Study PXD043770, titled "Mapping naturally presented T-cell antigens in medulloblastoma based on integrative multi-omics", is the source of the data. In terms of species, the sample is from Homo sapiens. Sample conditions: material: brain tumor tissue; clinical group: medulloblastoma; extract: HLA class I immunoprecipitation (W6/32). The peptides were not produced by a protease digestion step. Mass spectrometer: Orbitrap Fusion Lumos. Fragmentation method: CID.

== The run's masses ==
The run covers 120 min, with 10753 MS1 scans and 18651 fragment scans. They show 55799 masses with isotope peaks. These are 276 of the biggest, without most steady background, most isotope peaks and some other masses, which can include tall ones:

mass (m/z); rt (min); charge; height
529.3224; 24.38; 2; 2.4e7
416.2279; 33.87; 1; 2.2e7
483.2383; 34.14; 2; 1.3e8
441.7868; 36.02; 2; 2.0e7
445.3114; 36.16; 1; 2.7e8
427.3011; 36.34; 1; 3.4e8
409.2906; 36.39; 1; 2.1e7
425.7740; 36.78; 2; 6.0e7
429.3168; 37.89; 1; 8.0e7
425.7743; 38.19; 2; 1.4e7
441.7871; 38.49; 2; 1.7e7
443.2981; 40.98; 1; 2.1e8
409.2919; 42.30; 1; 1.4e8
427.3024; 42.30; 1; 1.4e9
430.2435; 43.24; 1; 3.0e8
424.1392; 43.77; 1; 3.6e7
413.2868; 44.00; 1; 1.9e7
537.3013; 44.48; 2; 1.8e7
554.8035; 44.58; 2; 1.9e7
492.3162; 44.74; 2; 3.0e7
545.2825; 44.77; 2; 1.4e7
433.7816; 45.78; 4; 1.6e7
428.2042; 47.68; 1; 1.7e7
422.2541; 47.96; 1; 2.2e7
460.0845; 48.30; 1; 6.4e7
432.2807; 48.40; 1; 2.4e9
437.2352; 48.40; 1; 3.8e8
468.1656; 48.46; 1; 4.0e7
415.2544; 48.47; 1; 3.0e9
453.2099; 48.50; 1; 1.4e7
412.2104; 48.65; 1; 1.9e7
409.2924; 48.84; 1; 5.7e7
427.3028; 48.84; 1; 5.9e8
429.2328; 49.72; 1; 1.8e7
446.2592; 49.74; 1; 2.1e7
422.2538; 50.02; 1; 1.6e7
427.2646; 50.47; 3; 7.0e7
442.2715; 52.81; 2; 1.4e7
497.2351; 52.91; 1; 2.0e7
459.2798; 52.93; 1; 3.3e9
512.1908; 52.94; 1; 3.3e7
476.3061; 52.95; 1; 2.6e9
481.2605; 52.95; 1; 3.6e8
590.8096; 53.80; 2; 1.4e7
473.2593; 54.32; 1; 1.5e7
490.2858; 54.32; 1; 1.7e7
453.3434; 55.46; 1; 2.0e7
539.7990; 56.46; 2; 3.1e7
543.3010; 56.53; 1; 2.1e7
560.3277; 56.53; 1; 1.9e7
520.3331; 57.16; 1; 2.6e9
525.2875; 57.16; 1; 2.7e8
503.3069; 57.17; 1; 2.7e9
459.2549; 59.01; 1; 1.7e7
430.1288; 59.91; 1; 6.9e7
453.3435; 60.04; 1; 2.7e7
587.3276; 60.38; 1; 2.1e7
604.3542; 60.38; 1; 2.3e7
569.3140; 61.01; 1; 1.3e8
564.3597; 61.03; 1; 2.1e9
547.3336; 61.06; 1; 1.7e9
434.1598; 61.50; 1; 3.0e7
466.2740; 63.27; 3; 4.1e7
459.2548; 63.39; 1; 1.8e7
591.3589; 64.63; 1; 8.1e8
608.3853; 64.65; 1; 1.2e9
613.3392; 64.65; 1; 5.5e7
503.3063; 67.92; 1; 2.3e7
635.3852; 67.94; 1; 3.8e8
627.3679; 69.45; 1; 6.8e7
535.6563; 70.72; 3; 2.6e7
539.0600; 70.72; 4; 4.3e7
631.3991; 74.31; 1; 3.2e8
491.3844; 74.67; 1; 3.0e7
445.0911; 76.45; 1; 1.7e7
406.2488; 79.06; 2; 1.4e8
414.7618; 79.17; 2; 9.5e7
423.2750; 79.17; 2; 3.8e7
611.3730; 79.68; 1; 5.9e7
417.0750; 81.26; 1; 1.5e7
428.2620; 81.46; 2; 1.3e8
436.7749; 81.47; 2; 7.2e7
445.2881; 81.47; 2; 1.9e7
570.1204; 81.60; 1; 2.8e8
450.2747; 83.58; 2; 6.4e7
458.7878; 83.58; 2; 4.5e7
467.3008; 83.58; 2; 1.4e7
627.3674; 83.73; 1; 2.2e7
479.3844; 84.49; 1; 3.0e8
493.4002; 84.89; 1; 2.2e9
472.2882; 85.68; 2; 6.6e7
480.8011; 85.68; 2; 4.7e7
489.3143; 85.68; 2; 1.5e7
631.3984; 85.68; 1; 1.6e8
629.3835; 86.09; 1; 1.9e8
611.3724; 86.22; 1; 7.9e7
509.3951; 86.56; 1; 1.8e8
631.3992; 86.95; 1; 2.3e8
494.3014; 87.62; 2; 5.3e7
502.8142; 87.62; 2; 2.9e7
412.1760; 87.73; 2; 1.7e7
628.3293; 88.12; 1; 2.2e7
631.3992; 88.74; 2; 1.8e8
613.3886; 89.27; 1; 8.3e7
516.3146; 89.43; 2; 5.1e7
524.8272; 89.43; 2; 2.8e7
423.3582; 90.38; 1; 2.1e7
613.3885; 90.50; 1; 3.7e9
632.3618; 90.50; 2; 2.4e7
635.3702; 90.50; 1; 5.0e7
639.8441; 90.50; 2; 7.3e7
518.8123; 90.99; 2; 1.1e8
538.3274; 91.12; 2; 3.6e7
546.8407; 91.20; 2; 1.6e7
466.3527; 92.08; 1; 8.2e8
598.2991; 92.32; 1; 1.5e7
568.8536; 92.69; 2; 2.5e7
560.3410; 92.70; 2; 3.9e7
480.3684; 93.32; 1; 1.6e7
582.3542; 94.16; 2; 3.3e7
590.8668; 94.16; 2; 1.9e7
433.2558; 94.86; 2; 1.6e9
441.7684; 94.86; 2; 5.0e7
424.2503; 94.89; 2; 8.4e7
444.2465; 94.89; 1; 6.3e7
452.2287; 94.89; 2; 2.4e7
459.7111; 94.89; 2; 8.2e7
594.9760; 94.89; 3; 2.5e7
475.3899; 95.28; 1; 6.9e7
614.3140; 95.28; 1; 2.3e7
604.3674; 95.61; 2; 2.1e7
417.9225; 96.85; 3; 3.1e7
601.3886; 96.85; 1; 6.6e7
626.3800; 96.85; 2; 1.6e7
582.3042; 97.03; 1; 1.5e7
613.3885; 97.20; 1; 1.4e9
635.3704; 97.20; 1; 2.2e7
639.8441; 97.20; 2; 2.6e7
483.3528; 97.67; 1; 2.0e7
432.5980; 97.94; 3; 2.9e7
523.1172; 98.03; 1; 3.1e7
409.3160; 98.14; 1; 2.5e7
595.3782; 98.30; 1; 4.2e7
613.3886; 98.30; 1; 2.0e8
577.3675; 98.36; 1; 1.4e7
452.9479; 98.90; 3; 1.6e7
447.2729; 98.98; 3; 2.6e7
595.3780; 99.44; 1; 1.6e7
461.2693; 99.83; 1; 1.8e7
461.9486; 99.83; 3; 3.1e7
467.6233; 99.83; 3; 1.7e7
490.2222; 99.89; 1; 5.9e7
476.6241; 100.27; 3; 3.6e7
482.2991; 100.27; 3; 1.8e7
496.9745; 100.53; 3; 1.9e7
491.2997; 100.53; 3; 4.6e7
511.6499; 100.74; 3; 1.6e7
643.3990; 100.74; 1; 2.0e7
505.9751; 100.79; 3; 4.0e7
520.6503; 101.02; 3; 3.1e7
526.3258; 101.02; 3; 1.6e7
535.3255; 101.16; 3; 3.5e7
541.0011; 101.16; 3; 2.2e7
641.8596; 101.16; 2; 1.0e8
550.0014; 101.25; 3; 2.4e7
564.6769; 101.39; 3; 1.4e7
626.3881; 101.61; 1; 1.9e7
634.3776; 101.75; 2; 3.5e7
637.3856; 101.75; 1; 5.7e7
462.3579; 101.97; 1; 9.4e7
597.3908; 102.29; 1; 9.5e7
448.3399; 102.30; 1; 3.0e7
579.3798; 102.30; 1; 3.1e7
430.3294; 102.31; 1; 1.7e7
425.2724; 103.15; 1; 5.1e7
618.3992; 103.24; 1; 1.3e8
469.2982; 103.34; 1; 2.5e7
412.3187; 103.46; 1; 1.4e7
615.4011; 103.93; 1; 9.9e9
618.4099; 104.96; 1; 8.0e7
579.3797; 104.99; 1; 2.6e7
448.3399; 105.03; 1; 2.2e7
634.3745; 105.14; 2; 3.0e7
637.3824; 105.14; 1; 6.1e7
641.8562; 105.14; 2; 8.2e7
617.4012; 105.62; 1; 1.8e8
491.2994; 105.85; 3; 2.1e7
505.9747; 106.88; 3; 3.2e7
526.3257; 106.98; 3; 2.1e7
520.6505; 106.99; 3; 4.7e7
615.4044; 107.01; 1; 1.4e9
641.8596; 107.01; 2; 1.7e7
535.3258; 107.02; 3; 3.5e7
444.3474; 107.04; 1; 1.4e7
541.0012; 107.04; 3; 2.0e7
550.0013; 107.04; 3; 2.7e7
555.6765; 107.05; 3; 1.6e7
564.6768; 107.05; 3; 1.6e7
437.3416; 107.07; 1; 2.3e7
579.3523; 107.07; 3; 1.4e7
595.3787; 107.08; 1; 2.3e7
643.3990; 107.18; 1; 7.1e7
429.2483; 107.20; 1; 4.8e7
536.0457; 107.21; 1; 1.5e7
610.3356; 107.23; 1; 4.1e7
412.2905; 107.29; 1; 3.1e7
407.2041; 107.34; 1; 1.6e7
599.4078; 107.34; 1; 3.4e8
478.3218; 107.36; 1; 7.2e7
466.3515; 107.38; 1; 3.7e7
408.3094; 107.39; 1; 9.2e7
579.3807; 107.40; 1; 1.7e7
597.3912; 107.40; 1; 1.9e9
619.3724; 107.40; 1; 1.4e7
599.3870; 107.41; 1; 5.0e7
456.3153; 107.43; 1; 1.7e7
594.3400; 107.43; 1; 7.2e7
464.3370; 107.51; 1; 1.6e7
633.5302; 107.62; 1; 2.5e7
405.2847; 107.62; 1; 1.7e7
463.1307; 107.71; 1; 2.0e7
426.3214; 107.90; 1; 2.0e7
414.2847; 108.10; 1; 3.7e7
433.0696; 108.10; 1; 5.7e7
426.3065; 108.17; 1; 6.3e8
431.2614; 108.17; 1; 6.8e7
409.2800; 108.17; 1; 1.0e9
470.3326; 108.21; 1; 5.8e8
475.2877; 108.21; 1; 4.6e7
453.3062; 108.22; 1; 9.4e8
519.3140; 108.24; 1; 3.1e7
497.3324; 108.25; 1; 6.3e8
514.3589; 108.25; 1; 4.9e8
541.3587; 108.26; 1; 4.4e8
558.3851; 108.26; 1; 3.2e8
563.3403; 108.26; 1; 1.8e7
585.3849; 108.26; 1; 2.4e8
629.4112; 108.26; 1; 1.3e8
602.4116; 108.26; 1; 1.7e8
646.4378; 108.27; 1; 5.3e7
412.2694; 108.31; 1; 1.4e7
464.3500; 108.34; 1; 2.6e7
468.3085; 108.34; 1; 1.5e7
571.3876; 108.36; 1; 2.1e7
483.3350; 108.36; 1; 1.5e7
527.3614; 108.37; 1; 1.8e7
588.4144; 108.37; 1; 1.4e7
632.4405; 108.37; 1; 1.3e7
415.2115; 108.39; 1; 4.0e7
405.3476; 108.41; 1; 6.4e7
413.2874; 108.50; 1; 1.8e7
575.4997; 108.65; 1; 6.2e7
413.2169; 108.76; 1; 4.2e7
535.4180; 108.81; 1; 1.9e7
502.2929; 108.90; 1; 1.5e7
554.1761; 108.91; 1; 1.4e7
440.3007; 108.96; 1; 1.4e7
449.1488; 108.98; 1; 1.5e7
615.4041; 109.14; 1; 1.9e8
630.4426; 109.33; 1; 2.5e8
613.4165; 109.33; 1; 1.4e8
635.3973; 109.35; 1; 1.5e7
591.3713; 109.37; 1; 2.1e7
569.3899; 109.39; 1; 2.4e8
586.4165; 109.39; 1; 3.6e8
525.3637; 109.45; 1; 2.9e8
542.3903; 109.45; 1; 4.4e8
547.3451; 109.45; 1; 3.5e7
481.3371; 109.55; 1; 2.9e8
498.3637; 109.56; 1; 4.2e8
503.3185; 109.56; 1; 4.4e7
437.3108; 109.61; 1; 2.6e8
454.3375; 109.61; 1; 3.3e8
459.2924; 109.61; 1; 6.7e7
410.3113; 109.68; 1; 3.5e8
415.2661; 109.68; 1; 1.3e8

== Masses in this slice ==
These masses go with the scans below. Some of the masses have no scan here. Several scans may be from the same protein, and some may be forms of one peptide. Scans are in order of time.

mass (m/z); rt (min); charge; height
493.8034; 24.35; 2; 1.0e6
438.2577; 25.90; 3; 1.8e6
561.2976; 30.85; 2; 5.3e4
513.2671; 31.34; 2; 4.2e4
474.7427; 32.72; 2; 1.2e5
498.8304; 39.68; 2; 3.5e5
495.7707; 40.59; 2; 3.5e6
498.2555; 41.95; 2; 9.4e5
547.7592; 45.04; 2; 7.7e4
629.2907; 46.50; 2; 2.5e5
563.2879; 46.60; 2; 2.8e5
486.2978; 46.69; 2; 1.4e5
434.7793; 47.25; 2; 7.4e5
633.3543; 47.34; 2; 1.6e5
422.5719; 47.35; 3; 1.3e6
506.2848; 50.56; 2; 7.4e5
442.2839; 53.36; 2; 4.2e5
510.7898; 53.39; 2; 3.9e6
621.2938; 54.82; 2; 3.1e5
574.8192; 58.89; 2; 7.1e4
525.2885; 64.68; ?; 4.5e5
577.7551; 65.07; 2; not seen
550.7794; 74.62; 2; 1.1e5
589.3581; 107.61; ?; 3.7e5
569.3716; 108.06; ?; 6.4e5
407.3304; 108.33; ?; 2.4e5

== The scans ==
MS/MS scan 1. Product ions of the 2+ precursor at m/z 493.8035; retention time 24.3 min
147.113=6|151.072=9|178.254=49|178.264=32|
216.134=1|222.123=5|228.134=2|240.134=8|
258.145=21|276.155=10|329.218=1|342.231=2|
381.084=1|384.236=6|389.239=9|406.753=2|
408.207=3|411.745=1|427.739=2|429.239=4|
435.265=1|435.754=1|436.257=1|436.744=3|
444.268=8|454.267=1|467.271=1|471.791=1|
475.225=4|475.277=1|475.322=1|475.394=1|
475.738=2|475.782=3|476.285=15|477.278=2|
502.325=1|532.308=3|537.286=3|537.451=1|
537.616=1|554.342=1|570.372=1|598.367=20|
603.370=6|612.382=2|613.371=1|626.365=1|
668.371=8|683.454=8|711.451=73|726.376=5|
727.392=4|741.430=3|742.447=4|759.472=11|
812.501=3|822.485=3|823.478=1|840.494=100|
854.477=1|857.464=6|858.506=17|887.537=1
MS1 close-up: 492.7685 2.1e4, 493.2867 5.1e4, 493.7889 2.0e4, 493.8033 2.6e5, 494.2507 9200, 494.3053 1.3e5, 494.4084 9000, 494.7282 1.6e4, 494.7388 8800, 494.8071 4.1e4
First choice: VQRTLLEK 0.99
From: CD99 antigen (CD99, P14209)
Assignments:
m/z 147.11: y1
m/z 228.13: b2
m/z 258.15: y2-18
m/z 276.16: y2
m/z 384.24: b3
m/z 389.24: y3
m/z 411.75: b7-18^2
m/z 435.27: y7-18^2
m/z 435.75: y7-17^2
m/z 436.26: y7-17^2 M+1
m/z 444.27: y7^2
m/z 467.27: b4-18
m/z 502.33: y4
m/z 570.37: a5
m/z 598.37: b5
m/z 603.37: y5
m/z 683.45: a6
m/z 711.45: b6
m/z 742.45: y6-17
m/z 759.47: y6
m/z 812.50: a7
m/z 822.49: b7-18
m/z 840.49: b7
m/z 887.54: y7
Apparently also in the isolation window: KPLDNASKL/2 at m/z 493.29, with b4 454.27, y5 532.31, b7 726.38, b8 854.48

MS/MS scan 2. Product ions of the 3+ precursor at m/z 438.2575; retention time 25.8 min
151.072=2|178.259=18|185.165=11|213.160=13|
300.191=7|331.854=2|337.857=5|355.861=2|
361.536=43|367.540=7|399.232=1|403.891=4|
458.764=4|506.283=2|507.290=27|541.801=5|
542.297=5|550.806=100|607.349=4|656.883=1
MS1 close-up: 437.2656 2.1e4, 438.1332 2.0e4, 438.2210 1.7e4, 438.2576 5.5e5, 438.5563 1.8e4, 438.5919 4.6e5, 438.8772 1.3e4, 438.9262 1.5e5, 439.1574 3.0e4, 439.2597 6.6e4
First choice: none found

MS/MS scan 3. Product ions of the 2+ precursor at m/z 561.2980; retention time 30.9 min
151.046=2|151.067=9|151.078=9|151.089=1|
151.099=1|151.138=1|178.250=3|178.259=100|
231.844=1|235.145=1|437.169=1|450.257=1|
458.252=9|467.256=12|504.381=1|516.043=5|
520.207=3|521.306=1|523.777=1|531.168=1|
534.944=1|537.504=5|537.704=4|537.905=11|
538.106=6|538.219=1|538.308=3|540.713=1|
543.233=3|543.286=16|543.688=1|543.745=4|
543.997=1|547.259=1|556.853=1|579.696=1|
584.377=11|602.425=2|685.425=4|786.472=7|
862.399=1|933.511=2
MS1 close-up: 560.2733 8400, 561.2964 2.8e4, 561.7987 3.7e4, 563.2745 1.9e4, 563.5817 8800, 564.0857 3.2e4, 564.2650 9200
First choice: STM(+15.99)TTPQVLK 0.99
From: Ras association domain-containing protein 2 (RASSF2, P50749)
Assignments:
m/z 437.17: b4
m/z 458.25: y8-18^2
m/z 467.26: y8^2
m/z 520.21: b5-18
m/z 538.22: b5
m/z 584.38: y5
m/z 685.43: y6
m/z 786.47: y7
m/z 862.40: b8
m/z 933.51: y8

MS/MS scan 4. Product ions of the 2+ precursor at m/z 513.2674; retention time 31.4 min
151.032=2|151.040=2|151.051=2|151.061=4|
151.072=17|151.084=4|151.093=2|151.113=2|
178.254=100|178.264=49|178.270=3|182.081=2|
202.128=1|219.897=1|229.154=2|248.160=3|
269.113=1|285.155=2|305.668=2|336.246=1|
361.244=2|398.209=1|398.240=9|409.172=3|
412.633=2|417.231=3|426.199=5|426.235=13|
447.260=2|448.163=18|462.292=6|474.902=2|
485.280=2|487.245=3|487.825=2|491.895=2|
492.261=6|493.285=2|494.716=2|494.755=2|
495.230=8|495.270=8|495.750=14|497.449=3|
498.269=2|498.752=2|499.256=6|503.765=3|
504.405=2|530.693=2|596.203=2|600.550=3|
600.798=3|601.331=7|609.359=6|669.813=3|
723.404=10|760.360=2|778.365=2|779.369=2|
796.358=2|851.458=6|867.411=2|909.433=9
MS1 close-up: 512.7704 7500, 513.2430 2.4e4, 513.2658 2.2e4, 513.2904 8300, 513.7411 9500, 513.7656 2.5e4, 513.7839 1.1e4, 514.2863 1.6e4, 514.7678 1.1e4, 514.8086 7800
First choice: SSQNFTLTK 0.90
From: Cyclin-J-like protein (CCNJL, Q8IV13)
Assignments:
m/z 248.16: y2
m/z 361.24: y3
m/z 417.23: y7-18^2
m/z 426.24: y7^2
m/z 462.29: y4
m/z 609.36: y5
m/z 723.40: y6
m/z 760.36: b7-18
m/z 778.37: b7
m/z 851.46: y7

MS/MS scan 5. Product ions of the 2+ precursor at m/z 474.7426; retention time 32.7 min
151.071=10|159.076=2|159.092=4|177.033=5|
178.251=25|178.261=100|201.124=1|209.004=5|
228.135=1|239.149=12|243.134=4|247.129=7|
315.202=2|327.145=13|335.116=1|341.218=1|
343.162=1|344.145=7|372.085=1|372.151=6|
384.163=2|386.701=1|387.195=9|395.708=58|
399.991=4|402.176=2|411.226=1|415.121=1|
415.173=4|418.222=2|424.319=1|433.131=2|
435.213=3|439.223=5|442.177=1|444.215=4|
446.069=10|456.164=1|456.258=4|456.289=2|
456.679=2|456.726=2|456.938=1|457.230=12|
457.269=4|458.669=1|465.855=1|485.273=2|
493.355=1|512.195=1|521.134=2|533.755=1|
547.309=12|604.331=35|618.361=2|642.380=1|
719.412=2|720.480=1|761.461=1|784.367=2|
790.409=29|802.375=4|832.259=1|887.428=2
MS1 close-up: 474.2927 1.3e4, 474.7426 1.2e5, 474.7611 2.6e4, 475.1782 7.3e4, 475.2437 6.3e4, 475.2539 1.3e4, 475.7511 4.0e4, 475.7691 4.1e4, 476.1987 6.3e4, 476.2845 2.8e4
First choice: ASWGGTIEK 0.99
From: Neurobeachin-like protein 1 (NBEAL1, Q6ZS30)
Assignments:
m/z 159.08: b2
m/z 159.09: immonium W
m/z 327.15: b3-18
m/z 384.16: b4-18
m/z 386.70: y7-18^2
m/z 387.20: y7-17^2
m/z 395.71: y7^2
m/z 402.18: b4
m/z 439.22: y8^2
m/z 547.31: y5
m/z 604.33: y6
m/z 784.37: b8-18
m/z 790.41: y7
m/z 802.38: b8

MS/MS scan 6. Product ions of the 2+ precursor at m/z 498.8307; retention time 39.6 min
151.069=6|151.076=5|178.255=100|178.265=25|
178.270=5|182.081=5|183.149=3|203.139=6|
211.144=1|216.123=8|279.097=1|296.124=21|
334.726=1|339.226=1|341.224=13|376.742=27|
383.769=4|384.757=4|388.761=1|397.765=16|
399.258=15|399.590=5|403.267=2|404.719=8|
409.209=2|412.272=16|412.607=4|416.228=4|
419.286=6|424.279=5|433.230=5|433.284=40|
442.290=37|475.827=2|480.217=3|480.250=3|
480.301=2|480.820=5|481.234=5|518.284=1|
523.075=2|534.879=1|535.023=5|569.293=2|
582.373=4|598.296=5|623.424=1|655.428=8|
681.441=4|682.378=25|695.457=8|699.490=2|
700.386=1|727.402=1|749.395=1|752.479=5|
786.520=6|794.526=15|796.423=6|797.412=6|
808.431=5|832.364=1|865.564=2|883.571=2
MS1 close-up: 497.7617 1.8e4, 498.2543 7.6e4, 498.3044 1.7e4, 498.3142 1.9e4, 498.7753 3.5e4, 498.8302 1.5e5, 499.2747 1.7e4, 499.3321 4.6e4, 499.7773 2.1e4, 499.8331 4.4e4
First choice: LPSRKLVAL 0.99
From: Proteasome assembly chaperone 2 (PSMG2, Q969U7)
Assignments:
m/z 183.15: a2
m/z 203.14: y2
m/z 211.14: b2
m/z 339.23: b6-18^2
m/z 384.76: y7-18^2
m/z 388.76: b7-18^2
m/z 397.77: b7^2
m/z 424.28: b8-18^2
m/z 433.28: b8^2
m/z 442.29: y8^2
m/z 582.37: b5
m/z 681.44: int. PSRKLV
m/z 695.46: b6
m/z 699.49: y6
m/z 786.52: y7
m/z 794.53: b7
m/z 865.56: b8
m/z 883.57: y8

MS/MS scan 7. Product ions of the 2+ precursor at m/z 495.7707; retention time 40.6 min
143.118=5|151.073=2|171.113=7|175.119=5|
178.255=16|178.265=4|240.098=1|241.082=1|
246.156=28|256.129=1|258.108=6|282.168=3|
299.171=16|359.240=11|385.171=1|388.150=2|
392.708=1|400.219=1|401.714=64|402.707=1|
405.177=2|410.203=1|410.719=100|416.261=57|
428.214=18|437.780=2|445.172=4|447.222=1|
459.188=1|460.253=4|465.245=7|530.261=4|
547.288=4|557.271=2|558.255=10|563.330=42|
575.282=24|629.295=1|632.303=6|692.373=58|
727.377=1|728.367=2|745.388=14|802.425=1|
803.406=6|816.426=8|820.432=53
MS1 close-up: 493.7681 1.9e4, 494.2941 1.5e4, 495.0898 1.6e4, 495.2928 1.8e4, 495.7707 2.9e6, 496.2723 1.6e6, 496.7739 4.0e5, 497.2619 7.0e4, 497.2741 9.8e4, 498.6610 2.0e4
First choice: AVQEFGLAR 0.99
From: PRELI domain-containing protein 1, mitochondrial (PRELID1, Q9Y255)
Assignments:
m/z 143.12: a2
m/z 171.11: b2
m/z 175.12: y1
m/z 240.10: int. QE-18
m/z 246.16: y2
m/z 258.11: int. QE
m/z 282.17: y5^2
m/z 299.17: b3
m/z 359.24: y3
m/z 400.22: a4
m/z 401.71: y7-18^2
m/z 405.18: int. QEF
m/z 410.20: b4-18
m/z 410.72: y7^2
m/z 416.26: y4
m/z 428.21: b4
m/z 447.22: int. EFGL
m/z 460.25: y8^2
m/z 547.29: a5
m/z 557.27: b5-18
m/z 558.26: b5-17
m/z 563.33: y5
m/z 575.28: b5
m/z 632.30: b6
m/z 692.37: y6
m/z 727.38: b7-18
m/z 728.37: b7-17
m/z 745.39: b7
m/z 802.43: y7-18
m/z 803.41: y7-17
m/z 816.43: b8
m/z 820.43: y7

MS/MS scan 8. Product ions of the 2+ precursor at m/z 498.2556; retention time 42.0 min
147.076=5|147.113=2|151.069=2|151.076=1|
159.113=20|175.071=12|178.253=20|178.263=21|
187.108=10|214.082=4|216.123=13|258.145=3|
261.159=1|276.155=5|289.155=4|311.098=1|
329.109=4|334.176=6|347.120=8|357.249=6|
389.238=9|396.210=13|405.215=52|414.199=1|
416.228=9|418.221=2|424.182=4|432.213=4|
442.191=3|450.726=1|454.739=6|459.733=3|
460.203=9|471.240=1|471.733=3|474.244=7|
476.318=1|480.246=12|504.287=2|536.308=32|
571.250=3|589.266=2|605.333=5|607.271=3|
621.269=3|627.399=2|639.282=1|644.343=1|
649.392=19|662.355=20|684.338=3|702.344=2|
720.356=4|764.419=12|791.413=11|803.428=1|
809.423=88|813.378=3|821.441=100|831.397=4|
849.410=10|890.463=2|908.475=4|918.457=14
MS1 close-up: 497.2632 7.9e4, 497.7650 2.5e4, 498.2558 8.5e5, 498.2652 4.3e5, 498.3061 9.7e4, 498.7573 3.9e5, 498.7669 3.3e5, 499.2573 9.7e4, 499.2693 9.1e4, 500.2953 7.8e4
First choice: SSGDIFLEK 0.99
From: AP-3 complex subunit mu-2 (AP3M2, P53677)
Assignments:
m/z 147.08: a2
m/z 147.11: y1
m/z 175.07: b2
m/z 214.08: b3-18
m/z 258.15: y2-18
m/z 261.16: int. IF
m/z 276.16: y2
m/z 329.11: b4-18
m/z 347.12: b4
m/z 389.24: y3
m/z 442.19: b5-18
m/z 454.74: y8^2
m/z 460.20: b5
m/z 536.31: y4
m/z 589.27: b6-18
m/z 607.27: b6
m/z 649.39: y5
m/z 702.34: b7-18
m/z 720.36: b7
m/z 764.42: y6
m/z 803.43: y7-18
m/z 821.44: y7
m/z 890.46: y8-18
m/z 908.48: y8
Apparently also in the isolation window: SVFGTM(+15.99)PLK/2 at m/z 498.27, with b2 187.11, b3 334.18, y3 357.25, y4 504.29, y5 605.33, b6 639.28, y6 662.36, y7 809.42

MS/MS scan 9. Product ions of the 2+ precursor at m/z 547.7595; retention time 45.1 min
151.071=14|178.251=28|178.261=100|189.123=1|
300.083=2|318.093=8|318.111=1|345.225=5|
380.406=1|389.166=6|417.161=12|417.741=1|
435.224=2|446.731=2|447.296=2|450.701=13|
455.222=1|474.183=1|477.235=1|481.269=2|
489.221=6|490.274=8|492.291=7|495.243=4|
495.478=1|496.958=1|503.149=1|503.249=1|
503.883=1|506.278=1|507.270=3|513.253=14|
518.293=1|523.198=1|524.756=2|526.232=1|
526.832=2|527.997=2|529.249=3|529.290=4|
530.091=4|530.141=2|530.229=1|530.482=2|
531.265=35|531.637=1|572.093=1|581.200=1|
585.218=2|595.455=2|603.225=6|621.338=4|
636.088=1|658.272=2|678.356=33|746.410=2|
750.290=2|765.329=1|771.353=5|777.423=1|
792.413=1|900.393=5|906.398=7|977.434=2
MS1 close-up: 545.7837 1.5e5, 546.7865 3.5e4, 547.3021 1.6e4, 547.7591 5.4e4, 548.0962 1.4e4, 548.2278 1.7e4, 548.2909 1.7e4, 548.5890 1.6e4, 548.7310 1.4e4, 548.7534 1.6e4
First choice: DSDVGEFRAV 0.99
From: HLA class II histocompatibility antigen, DRB1 beta chain (HLA-DRB1, P01911) (or a close relative)
Assignments:
m/z 189.12: y2
m/z 300.08: b3-18
m/z 318.09: b3
m/z 345.23: y3
m/z 389.17: a4
m/z 417.16: b4
m/z 446.73: y8^2
m/z 474.18: b5
m/z 489.22: b9^2
m/z 492.29: y4
m/z 585.22: b6-18
m/z 603.23: b6
m/z 621.34: y5
m/z 678.36: y6
m/z 750.29: b7
m/z 777.42: y7
m/z 906.40: b8
m/z 977.43: b9

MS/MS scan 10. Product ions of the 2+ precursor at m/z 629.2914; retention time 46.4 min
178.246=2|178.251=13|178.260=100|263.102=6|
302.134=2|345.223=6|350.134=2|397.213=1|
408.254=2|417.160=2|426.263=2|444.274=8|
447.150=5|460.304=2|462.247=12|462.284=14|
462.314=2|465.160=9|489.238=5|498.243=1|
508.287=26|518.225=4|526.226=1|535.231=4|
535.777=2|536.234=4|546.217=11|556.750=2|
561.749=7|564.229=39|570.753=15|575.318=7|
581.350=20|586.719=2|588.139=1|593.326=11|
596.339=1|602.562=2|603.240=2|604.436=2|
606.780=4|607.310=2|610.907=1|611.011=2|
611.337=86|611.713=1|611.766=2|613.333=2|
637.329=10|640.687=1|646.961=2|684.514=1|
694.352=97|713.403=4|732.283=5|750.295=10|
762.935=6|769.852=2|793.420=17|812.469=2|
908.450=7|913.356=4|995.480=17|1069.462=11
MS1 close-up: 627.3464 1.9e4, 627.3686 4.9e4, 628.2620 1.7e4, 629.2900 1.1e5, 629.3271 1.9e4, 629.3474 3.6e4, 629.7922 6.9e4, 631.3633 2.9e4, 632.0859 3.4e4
First choice: FDSDVGEYRAV 0.99
From: HLA class II histocompatibility antigen, DR beta 3 chain (HLA-DRB3, P79483) (or a close relative)
Assignments:
m/z 263.10: b2
m/z 302.13: int. SDV
m/z 345.22: y3
m/z 350.13: b3
m/z 397.21: y7^2
m/z 417.16: int. DSDV
m/z 447.15: b4-18
m/z 465.16: b4
m/z 489.24: y9-18^2
m/z 498.24: y9^2
m/z 508.29: y4
m/z 526.23: b9-18^2
m/z 535.23: b9^2
m/z 536.23: a5
m/z 546.22: b5-18
m/z 561.75: b10-18^2
m/z 564.23: b5
m/z 570.75: b10^2
m/z 603.24: b6-18
m/z 637.33: y5
m/z 694.35: y6
m/z 732.28: b7-18
m/z 750.30: b7
m/z 793.42: y7
m/z 908.45: y8
m/z 913.36: b8
m/z 995.48: y9
m/z 1069.46: b9

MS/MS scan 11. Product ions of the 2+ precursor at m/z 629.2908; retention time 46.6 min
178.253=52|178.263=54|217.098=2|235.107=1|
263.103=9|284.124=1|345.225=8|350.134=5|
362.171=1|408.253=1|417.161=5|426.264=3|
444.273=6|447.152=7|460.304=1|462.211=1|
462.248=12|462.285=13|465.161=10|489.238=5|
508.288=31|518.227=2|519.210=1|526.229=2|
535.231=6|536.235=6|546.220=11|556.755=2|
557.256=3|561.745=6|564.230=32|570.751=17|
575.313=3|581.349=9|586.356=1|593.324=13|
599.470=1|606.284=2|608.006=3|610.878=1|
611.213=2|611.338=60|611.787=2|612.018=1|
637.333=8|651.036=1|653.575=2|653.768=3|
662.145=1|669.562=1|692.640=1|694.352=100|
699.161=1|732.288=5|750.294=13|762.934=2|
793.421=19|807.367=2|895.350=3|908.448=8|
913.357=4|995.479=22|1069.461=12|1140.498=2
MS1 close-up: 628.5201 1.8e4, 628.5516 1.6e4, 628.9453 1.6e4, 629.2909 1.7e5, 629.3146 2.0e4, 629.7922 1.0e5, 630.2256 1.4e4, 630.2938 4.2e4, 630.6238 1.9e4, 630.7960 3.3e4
Same precursor as scan 10 and at about the same time. Shared peaks include scan 10's b10^2, y3, y4, y5, y6, y7, y8 and y9.
First choice: FDSDVGEYRAV 0.99
From: HLA class II histocompatibility antigen, DR beta 3 chain (HLA-DRB3, P79483) (or a close relative)
Assignments:
m/z 235.11: a2
m/z 263.10: b2
m/z 345.23: y3
m/z 350.13: b3
m/z 417.16: int. DSDV
m/z 447.15: b4-18
m/z 465.16: b4
m/z 489.24: y9-18^2
m/z 508.29: y4
m/z 526.23: b9-18^2
m/z 535.23: b9^2
m/z 536.24: a5
m/z 546.22: b5-18
m/z 561.75: b10-18^2
m/z 564.23: b5
m/z 570.75: b10^2
m/z 637.33: y5
m/z 694.35: y6
m/z 732.29: b7-18
m/z 750.29: b7
m/z 793.42: y7
m/z 895.35: b8-18
m/z 908.45: y8
m/z 913.36: b8
m/z 995.48: y9
m/z 1069.46: b9
m/z 1140.50: b10

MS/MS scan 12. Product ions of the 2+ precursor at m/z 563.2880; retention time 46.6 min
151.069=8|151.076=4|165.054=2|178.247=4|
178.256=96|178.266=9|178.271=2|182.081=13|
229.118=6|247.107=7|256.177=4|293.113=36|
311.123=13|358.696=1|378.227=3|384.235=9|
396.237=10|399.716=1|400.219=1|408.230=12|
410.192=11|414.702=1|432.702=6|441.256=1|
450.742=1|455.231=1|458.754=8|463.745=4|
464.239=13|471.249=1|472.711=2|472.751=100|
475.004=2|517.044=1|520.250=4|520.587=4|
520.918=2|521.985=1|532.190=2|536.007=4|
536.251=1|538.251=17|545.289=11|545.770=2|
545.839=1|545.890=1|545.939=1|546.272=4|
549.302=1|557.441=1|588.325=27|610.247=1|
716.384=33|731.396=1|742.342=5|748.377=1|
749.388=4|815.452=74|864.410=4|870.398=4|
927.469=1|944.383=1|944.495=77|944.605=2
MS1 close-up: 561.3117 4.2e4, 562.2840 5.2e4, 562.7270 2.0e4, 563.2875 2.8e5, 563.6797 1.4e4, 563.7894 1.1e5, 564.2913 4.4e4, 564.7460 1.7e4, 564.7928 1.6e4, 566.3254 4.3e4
First choice: RVQGFQVEY 0.99
From: Double-stranded RNA-binding protein Staufen homolog 1 (STAU1, O95793)
Assignments:
m/z 182.08: y1
m/z 229.12: int. VE
m/z 256.18: b2
m/z 293.11: y2-18
m/z 311.12: y2
m/z 358.70: b6^2
m/z 384.24: b3
m/z 399.72: b7-17^2
m/z 400.22: b7-17^2 M+1
m/z 408.23: b7^2
m/z 410.19: y3
m/z 441.26: b4
m/z 463.75: b8-18^2
m/z 464.24: b8-17^2
m/z 472.75: b8^2
m/z 538.25: y4
m/z 588.33: b5
m/z 716.38: b6
m/z 742.34: y6
m/z 815.45: b7
m/z 870.40: y7
m/z 927.47: b8-17
m/z 944.50: b8

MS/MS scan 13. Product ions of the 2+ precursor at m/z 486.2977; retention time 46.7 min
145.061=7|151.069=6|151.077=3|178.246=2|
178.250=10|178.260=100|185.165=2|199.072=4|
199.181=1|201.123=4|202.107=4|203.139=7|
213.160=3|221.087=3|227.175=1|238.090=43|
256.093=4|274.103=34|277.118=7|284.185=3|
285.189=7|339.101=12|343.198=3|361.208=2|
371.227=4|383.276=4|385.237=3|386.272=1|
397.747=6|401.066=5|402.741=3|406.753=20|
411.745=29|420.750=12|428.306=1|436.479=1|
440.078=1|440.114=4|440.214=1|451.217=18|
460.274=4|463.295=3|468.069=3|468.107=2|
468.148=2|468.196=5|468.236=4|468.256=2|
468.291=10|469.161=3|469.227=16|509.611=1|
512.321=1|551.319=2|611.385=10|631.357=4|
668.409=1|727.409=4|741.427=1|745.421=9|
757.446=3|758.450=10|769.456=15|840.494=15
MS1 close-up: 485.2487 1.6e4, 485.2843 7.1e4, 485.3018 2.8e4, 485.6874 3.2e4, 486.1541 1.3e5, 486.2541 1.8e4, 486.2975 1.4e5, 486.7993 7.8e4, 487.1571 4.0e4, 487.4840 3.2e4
First choice: LLREVGTAL 0.99
From: Dedicator of cytokinesis protein 9 (DOCK9, Q9BZ29)
Assignments:
m/z 199.18: a2
m/z 203.14: y2
m/z 227.18: b2
m/z 343.20: y4-18
m/z 361.21: y4
m/z 383.28: b3
m/z 411.75: b8-18^2
m/z 420.75: b8^2
m/z 460.27: y5
m/z 512.32: b4
m/z 611.39: b5
m/z 668.41: b6
m/z 727.41: y7-18
m/z 745.42: y7
m/z 769.46: b7
m/z 840.49: b8

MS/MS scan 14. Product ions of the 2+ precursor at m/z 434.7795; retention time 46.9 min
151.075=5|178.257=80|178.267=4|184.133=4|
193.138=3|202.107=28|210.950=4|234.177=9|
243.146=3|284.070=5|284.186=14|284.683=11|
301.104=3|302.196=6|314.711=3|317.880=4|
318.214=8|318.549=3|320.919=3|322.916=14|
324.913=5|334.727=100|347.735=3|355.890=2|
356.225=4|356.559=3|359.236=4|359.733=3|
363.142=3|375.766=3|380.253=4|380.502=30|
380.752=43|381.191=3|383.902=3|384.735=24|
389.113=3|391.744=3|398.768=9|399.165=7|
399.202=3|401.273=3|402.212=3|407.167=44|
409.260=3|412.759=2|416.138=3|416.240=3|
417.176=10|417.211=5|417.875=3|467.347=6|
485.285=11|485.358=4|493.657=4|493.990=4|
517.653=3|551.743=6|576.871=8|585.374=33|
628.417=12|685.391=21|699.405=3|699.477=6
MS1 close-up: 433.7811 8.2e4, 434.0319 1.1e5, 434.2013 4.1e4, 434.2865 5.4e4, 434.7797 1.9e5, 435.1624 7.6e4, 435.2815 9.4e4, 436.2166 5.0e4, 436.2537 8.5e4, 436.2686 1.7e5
First choice: unassigned

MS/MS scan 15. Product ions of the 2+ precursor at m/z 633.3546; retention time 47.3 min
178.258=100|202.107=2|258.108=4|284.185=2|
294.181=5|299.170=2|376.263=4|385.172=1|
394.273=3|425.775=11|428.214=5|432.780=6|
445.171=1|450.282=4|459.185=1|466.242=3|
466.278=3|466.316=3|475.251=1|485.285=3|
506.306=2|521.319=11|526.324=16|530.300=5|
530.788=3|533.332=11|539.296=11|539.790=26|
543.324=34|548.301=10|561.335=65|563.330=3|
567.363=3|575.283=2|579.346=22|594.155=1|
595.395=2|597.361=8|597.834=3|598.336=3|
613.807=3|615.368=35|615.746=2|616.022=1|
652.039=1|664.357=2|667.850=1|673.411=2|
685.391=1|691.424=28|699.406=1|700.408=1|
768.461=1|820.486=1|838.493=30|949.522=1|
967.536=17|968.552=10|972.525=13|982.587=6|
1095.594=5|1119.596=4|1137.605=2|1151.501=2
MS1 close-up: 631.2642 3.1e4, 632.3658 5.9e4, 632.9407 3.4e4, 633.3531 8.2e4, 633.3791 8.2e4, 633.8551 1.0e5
Relative to scan 7, this peptide measures about 275.17 Da heavier. The peaks in common include that scan's b3, b4 and b5. Moved by the same mass: that scan's y1 to 450.28 (y3 here), y2 to 521.32 (y4 here), y4 to 691.42 (y6 here), y5 to 838.49 (y7 here), y6 to 967.54 (y8 here).
First choice: AVQEFGLARFK 0.99
From: PRELI domain-containing protein 1, mitochondrial (PRELID1, Q9Y255)
Assignments:
m/z 294.18: y2
m/z 299.17: b3
m/z 428.21: b4
m/z 450.28: y3
m/z 521.32: y4
m/z 539.30: y9-18^2
m/z 539.79: y9-17^2
m/z 548.30: y9^2
m/z 575.28: b5
m/z 597.83: y10^2
m/z 598.34: y10^2 M+1
m/z 691.42: y6
m/z 838.49: y7
m/z 949.52: y8-18
m/z 967.54: y8
m/z 972.53: b9
m/z 1095.59: y9
m/z 1119.60: b10

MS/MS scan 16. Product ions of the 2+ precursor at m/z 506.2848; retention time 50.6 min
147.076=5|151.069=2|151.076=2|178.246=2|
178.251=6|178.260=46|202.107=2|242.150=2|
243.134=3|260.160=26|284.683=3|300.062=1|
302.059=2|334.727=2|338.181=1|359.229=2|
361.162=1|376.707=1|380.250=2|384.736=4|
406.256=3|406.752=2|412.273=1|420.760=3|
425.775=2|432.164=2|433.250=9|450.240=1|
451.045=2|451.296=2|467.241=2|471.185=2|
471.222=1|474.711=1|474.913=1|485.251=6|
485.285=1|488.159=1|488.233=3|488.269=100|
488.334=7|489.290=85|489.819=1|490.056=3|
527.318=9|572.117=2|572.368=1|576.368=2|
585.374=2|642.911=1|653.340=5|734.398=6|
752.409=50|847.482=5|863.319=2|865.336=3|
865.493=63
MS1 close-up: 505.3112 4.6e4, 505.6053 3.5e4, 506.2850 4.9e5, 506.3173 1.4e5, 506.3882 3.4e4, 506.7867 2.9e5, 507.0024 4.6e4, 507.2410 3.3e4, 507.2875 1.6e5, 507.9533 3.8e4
First choice: VHTFPAVLQ 0.99
From: Immunoglobulin gamma-1 heavy chain (P0DOX5) (or a close relative)
Assignments:
m/z 147.08: y1
m/z 242.15: y2-18
m/z 243.13: y2-17
m/z 260.16: y2
m/z 338.18: b3
m/z 359.23: y3
m/z 376.71: b7^2
m/z 433.25: b8^2
m/z 467.24: b4-18
m/z 485.25: b4
m/z 527.32: y5
m/z 653.34: b6
m/z 734.40: b7-18
m/z 752.41: b7
m/z 847.48: b8-18
m/z 865.49: b8

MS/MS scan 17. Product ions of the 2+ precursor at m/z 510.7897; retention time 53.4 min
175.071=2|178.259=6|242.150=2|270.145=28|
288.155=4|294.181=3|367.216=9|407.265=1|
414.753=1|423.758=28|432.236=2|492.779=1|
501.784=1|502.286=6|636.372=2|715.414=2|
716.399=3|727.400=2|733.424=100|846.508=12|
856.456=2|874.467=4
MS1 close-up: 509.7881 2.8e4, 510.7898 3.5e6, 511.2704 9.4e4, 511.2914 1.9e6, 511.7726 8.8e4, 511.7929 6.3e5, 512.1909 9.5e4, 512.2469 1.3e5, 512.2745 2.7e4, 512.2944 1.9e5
First choice: SSLPTQLFK 0.99
From: Insulin-like growth factor 1 (IGF1, P05019)
Assignments:
m/z 175.07: b2
m/z 242.15: int. QL
m/z 270.15: b3-18
m/z 288.16: b3
m/z 294.18: y2
m/z 367.22: y6^2
m/z 407.27: y3
m/z 414.75: y7-18^2
m/z 423.76: y7^2
m/z 501.78: prec-18^2
m/z 636.37: y5
m/z 715.41: y6-18
m/z 716.40: y6-17
m/z 727.40: b7
m/z 733.42: y6
m/z 846.51: y7
m/z 856.46: b8-18
m/z 874.47: b8

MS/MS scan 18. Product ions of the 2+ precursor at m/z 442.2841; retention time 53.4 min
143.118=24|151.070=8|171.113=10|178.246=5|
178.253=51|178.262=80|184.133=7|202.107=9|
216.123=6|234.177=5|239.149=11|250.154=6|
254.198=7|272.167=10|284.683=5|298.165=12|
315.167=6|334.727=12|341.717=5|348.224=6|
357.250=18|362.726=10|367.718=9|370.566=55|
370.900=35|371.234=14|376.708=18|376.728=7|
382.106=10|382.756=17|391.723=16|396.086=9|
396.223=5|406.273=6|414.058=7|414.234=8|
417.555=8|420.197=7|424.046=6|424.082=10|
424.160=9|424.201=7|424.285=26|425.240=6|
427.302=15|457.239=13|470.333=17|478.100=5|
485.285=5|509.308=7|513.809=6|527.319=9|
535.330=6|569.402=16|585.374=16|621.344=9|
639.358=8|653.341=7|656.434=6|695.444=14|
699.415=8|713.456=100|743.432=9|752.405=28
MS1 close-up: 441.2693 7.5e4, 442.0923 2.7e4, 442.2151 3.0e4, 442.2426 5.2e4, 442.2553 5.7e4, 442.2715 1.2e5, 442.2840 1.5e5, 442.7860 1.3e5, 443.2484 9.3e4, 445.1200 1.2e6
First choice: GIGSVLPLK 0.99
From: Ribonucleoprotein PTB-binding 2 (RAVER2, Q9HCJ3)
Assignments:
m/z 143.12: a2
m/z 171.11: b2
m/z 315.17: b4
m/z 348.22: y7-18^2
m/z 357.25: y3
m/z 396.22: b5-18
m/z 414.23: b5
m/z 470.33: y4
m/z 509.31: b6-18
m/z 527.32: b6
m/z 569.40: y5
m/z 656.43: y6
m/z 695.44: y7-18
m/z 713.46: y7

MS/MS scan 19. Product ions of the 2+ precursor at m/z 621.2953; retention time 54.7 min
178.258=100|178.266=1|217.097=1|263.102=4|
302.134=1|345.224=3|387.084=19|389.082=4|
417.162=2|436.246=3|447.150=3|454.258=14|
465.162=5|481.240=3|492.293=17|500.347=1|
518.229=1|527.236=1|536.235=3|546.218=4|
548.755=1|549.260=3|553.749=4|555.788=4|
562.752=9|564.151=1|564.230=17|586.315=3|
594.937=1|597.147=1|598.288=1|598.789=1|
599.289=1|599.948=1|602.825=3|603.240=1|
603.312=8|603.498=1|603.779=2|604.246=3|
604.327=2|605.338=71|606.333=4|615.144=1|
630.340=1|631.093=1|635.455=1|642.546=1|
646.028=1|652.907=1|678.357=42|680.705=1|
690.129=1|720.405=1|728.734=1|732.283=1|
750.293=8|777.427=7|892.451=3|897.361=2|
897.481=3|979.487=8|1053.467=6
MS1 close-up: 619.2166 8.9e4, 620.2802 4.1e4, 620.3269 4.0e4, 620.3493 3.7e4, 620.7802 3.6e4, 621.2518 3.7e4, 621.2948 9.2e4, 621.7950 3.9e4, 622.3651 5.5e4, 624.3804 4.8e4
Relative to scan 9, the neutral mass is about 147.07 Da heavier. The peaks in common include that scan's y3, y4, y6 and y7. Shifted by that mass: that scan's b3 to 465.16 (b4 here), b4 to 564.23 (b5 here), b6 to 750.29 (b7 here), b7 to 897.36 (b8 here), b8 to 1053.47 (b9 here).
First choice: FDSDVGEFRAV 0.99
From: HLA class II histocompatibility antigen, DRB1 beta chain (HLA-DRB1, P01911) (or a close relative)
Assignments:
m/z 263.10: b2
m/z 302.13: int. SDV
m/z 345.22: y3
m/z 417.16: int. DSDV
m/z 447.15: b4-18
m/z 465.16: b4
m/z 481.24: y9-18^2
m/z 492.29: y4
m/z 518.23: b9-18^2
m/z 527.24: b9^2
m/z 536.24: a5
m/z 546.22: b5-18
m/z 553.75: b10-18^2
m/z 562.75: b10^2
m/z 564.23: b5
m/z 603.24: b6-18
m/z 678.36: y6
m/z 732.28: b7-18
m/z 750.29: b7
m/z 777.43: y7
m/z 892.45: y8
m/z 897.36: b8
m/z 979.49: y9
m/z 1053.47: b9

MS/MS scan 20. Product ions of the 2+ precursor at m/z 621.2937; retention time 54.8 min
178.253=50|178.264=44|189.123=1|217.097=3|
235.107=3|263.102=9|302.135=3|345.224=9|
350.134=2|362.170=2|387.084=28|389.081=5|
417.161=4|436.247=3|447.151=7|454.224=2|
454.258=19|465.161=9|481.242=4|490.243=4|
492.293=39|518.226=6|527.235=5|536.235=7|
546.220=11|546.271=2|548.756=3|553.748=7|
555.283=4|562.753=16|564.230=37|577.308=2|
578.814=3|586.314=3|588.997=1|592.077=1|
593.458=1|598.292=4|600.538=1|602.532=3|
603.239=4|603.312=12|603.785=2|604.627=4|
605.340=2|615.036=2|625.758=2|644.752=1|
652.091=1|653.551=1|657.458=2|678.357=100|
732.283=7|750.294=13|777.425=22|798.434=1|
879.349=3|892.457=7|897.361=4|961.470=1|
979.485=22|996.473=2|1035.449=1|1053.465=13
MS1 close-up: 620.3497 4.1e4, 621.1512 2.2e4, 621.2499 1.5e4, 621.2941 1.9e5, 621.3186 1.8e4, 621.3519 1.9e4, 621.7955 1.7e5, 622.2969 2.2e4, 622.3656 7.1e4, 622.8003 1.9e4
The same precursor as scan 19 and at about the same time. Shared peaks include that scan's b9^2, b10^2, y3, y4, y6, y7, y8 and y9.
First choice: FDSDVGEFRAV 0.99
From: HLA class II histocompatibility antigen, DRB1 beta chain (HLA-DRB1, P01911) (or a close relative)
Assignments:
m/z 189.12: y2
m/z 235.11: a2
m/z 263.10: b2
m/z 302.14: int. SDV
m/z 345.22: y3
m/z 350.13: b3
m/z 417.16: int. DSDV
m/z 447.15: b4-18
m/z 465.16: b4
m/z 481.24: y9-18^2
m/z 490.24: y9^2
m/z 492.29: y4
m/z 518.23: b9-18^2
m/z 527.24: b9^2
m/z 536.24: a5
m/z 546.22: b5-18
m/z 553.75: b10-18^2
m/z 562.75: b10^2
m/z 564.23: b5
m/z 603.24: b6-18
m/z 678.36: y6
m/z 732.28: b7-18
m/z 750.29: b7
m/z 777.43: y7
m/z 879.35: b8-18
m/z 892.46: y8
m/z 897.36: b8
m/z 961.47: y9-18
m/z 979.49: y9
m/z 1035.45: b9-18
m/z 1053.47: b9

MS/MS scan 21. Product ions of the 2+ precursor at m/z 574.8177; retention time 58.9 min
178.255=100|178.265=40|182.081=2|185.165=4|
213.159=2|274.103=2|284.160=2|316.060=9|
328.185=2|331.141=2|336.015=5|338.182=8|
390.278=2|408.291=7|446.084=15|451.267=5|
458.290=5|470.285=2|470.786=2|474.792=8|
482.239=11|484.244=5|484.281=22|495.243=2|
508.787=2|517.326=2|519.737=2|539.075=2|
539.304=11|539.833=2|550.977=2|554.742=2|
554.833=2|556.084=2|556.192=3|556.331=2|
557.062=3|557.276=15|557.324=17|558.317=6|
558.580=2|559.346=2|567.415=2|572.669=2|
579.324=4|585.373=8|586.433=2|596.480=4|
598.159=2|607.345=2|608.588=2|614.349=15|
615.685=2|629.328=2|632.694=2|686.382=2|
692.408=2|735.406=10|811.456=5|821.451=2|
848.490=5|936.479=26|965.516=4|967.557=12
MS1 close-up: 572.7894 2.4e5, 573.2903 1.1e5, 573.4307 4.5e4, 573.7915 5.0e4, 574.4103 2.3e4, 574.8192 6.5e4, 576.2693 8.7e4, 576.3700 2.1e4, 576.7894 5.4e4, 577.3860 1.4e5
First choice: LVDELQLRY 0.99
From: Rod outer segment membrane protein 1 (ROM1, Q03395)
Assignments:
m/z 182.08: y1
m/z 185.17: a2
m/z 213.16: b2
m/z 328.19: b3
m/z 338.18: y2
m/z 451.27: y3
m/z 484.28: b8^2
m/z 579.32: y4
m/z 692.41: y5
m/z 811.46: b7
m/z 821.45: y6
m/z 936.48: y7
m/z 967.56: b8

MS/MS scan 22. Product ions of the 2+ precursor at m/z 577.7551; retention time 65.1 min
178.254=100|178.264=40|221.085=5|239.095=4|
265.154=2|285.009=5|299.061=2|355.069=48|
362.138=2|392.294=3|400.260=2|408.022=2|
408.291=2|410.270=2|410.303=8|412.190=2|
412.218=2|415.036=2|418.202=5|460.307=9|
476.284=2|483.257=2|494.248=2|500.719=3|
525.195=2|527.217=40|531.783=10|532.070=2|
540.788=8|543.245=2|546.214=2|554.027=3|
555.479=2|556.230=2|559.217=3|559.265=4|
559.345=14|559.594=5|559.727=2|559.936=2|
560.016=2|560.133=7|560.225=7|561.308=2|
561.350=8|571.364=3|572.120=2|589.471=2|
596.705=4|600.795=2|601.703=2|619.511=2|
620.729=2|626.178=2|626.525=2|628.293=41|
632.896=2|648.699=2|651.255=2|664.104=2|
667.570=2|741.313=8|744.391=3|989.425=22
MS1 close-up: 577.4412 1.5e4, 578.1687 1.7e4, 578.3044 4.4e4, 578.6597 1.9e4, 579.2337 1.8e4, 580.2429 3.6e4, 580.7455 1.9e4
First choice: GVEQDVDM(+15.99)VF 0.99
From: Pyruvate kinase PKM (PKM, P14618)
Assignments:
m/z 265.15: y2
m/z 362.14: int. VDM(+15.99)
m/z 412.19: y3
m/z 527.22: y4
m/z 628.29: b6
m/z 741.31: y6
m/z 989.43: b9

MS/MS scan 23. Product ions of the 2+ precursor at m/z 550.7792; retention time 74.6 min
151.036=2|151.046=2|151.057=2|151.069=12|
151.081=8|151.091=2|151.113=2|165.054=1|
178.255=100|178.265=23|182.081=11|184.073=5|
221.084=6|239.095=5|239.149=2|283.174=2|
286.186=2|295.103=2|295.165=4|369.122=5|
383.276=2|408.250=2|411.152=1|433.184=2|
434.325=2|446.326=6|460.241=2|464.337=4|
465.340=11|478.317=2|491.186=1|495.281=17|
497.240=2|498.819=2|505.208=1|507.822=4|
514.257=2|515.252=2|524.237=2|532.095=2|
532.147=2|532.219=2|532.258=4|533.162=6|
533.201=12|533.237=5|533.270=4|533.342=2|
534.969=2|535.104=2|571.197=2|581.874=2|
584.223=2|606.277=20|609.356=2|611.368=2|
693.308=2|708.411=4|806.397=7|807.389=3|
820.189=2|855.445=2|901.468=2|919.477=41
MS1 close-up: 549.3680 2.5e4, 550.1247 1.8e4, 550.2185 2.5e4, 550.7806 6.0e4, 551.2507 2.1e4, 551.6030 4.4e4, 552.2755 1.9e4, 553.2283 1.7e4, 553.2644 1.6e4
First choice: LVDDYSLLY 0.98
From: Proline-serine-threonine phosphatase-interacting protein 2 (PSTPIP2, Q9H939)
Assignments:
m/z 182.08: y1
m/z 295.17: y2
m/z 408.25: y3
m/z 495.28: y4
m/z 606.28: b5
m/z 693.31: b6
m/z 806.40: b7
m/z 901.47: b8-18
m/z 919.48: b8

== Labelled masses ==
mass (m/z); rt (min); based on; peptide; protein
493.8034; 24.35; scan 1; VQRTLLEK; CD99
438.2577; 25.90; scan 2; unassigned; -
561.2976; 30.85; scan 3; STM(+15.99)TTPQVLK; RASSF2
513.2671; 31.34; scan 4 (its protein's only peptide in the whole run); SSQNFTLTK; CCNJL (rests on one peptide)
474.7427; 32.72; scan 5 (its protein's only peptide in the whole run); ASWGGTIEK; NBEAL1 (rests on one peptide)
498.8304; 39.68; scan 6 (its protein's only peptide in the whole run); LPSRKLVAL; PSMG2 (rests on one peptide)
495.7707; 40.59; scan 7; AVQEFGLAR; PRELID1
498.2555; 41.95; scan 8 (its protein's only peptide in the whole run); SSGDIFLEK; AP3M2 (rests on one peptide)
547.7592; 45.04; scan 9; DSDVGEFRAV; HLA-DRB1 (or a close relative)
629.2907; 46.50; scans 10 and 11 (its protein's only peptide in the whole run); FDSDVGEYRAV; HLA-DRB3 (or a close relative) (rests on one peptide)
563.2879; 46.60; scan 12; RVQGFQVEY; STAU1
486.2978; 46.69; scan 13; LLREVGTAL; DOCK9
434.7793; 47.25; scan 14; unassigned; -
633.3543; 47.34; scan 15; AVQEFGLARFK; PRELID1
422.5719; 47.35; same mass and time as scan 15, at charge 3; AVQEFGLARFK; PRELID1
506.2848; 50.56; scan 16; VHTFPAVLQ; Immunoglobulin gamma-1 heavy chain (P0DOX5) (or a close relative)
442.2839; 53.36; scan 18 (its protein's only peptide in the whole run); GIGSVLPLK; RAVER2 (rests on one peptide)
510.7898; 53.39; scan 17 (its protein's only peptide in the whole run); SSLPTQLFK; IGF1 (rests on one peptide)
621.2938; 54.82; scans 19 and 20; FDSDVGEFRAV; HLA-DRB1 (or a close relative)
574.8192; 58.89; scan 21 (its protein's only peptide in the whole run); LVDELQLRY; ROM1 (rests on one peptide)
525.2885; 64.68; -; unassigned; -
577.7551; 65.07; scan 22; GVEQDVDM(+15.99)VF; PKM
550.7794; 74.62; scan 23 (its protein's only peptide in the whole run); LVDDYSLLY; PSTPIP2 (rests on one peptide)
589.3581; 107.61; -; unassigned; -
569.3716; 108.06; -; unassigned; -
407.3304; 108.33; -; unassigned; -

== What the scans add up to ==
- Scans 7 and 15: 2 peptides of PRELI domain-containing protein 1, mitochondrial (PRELID1, Q9Y255). These scans cover residues 142-152 of its 219 residues.
- Scans 9, 19 and 20: 2 peptides of HLA class II histocompatibility antigen, DRB1 beta chain (HLA-DRB1, P01911). These scans cover residues 69-79 of its 266 residues. Each could also come from a close relative.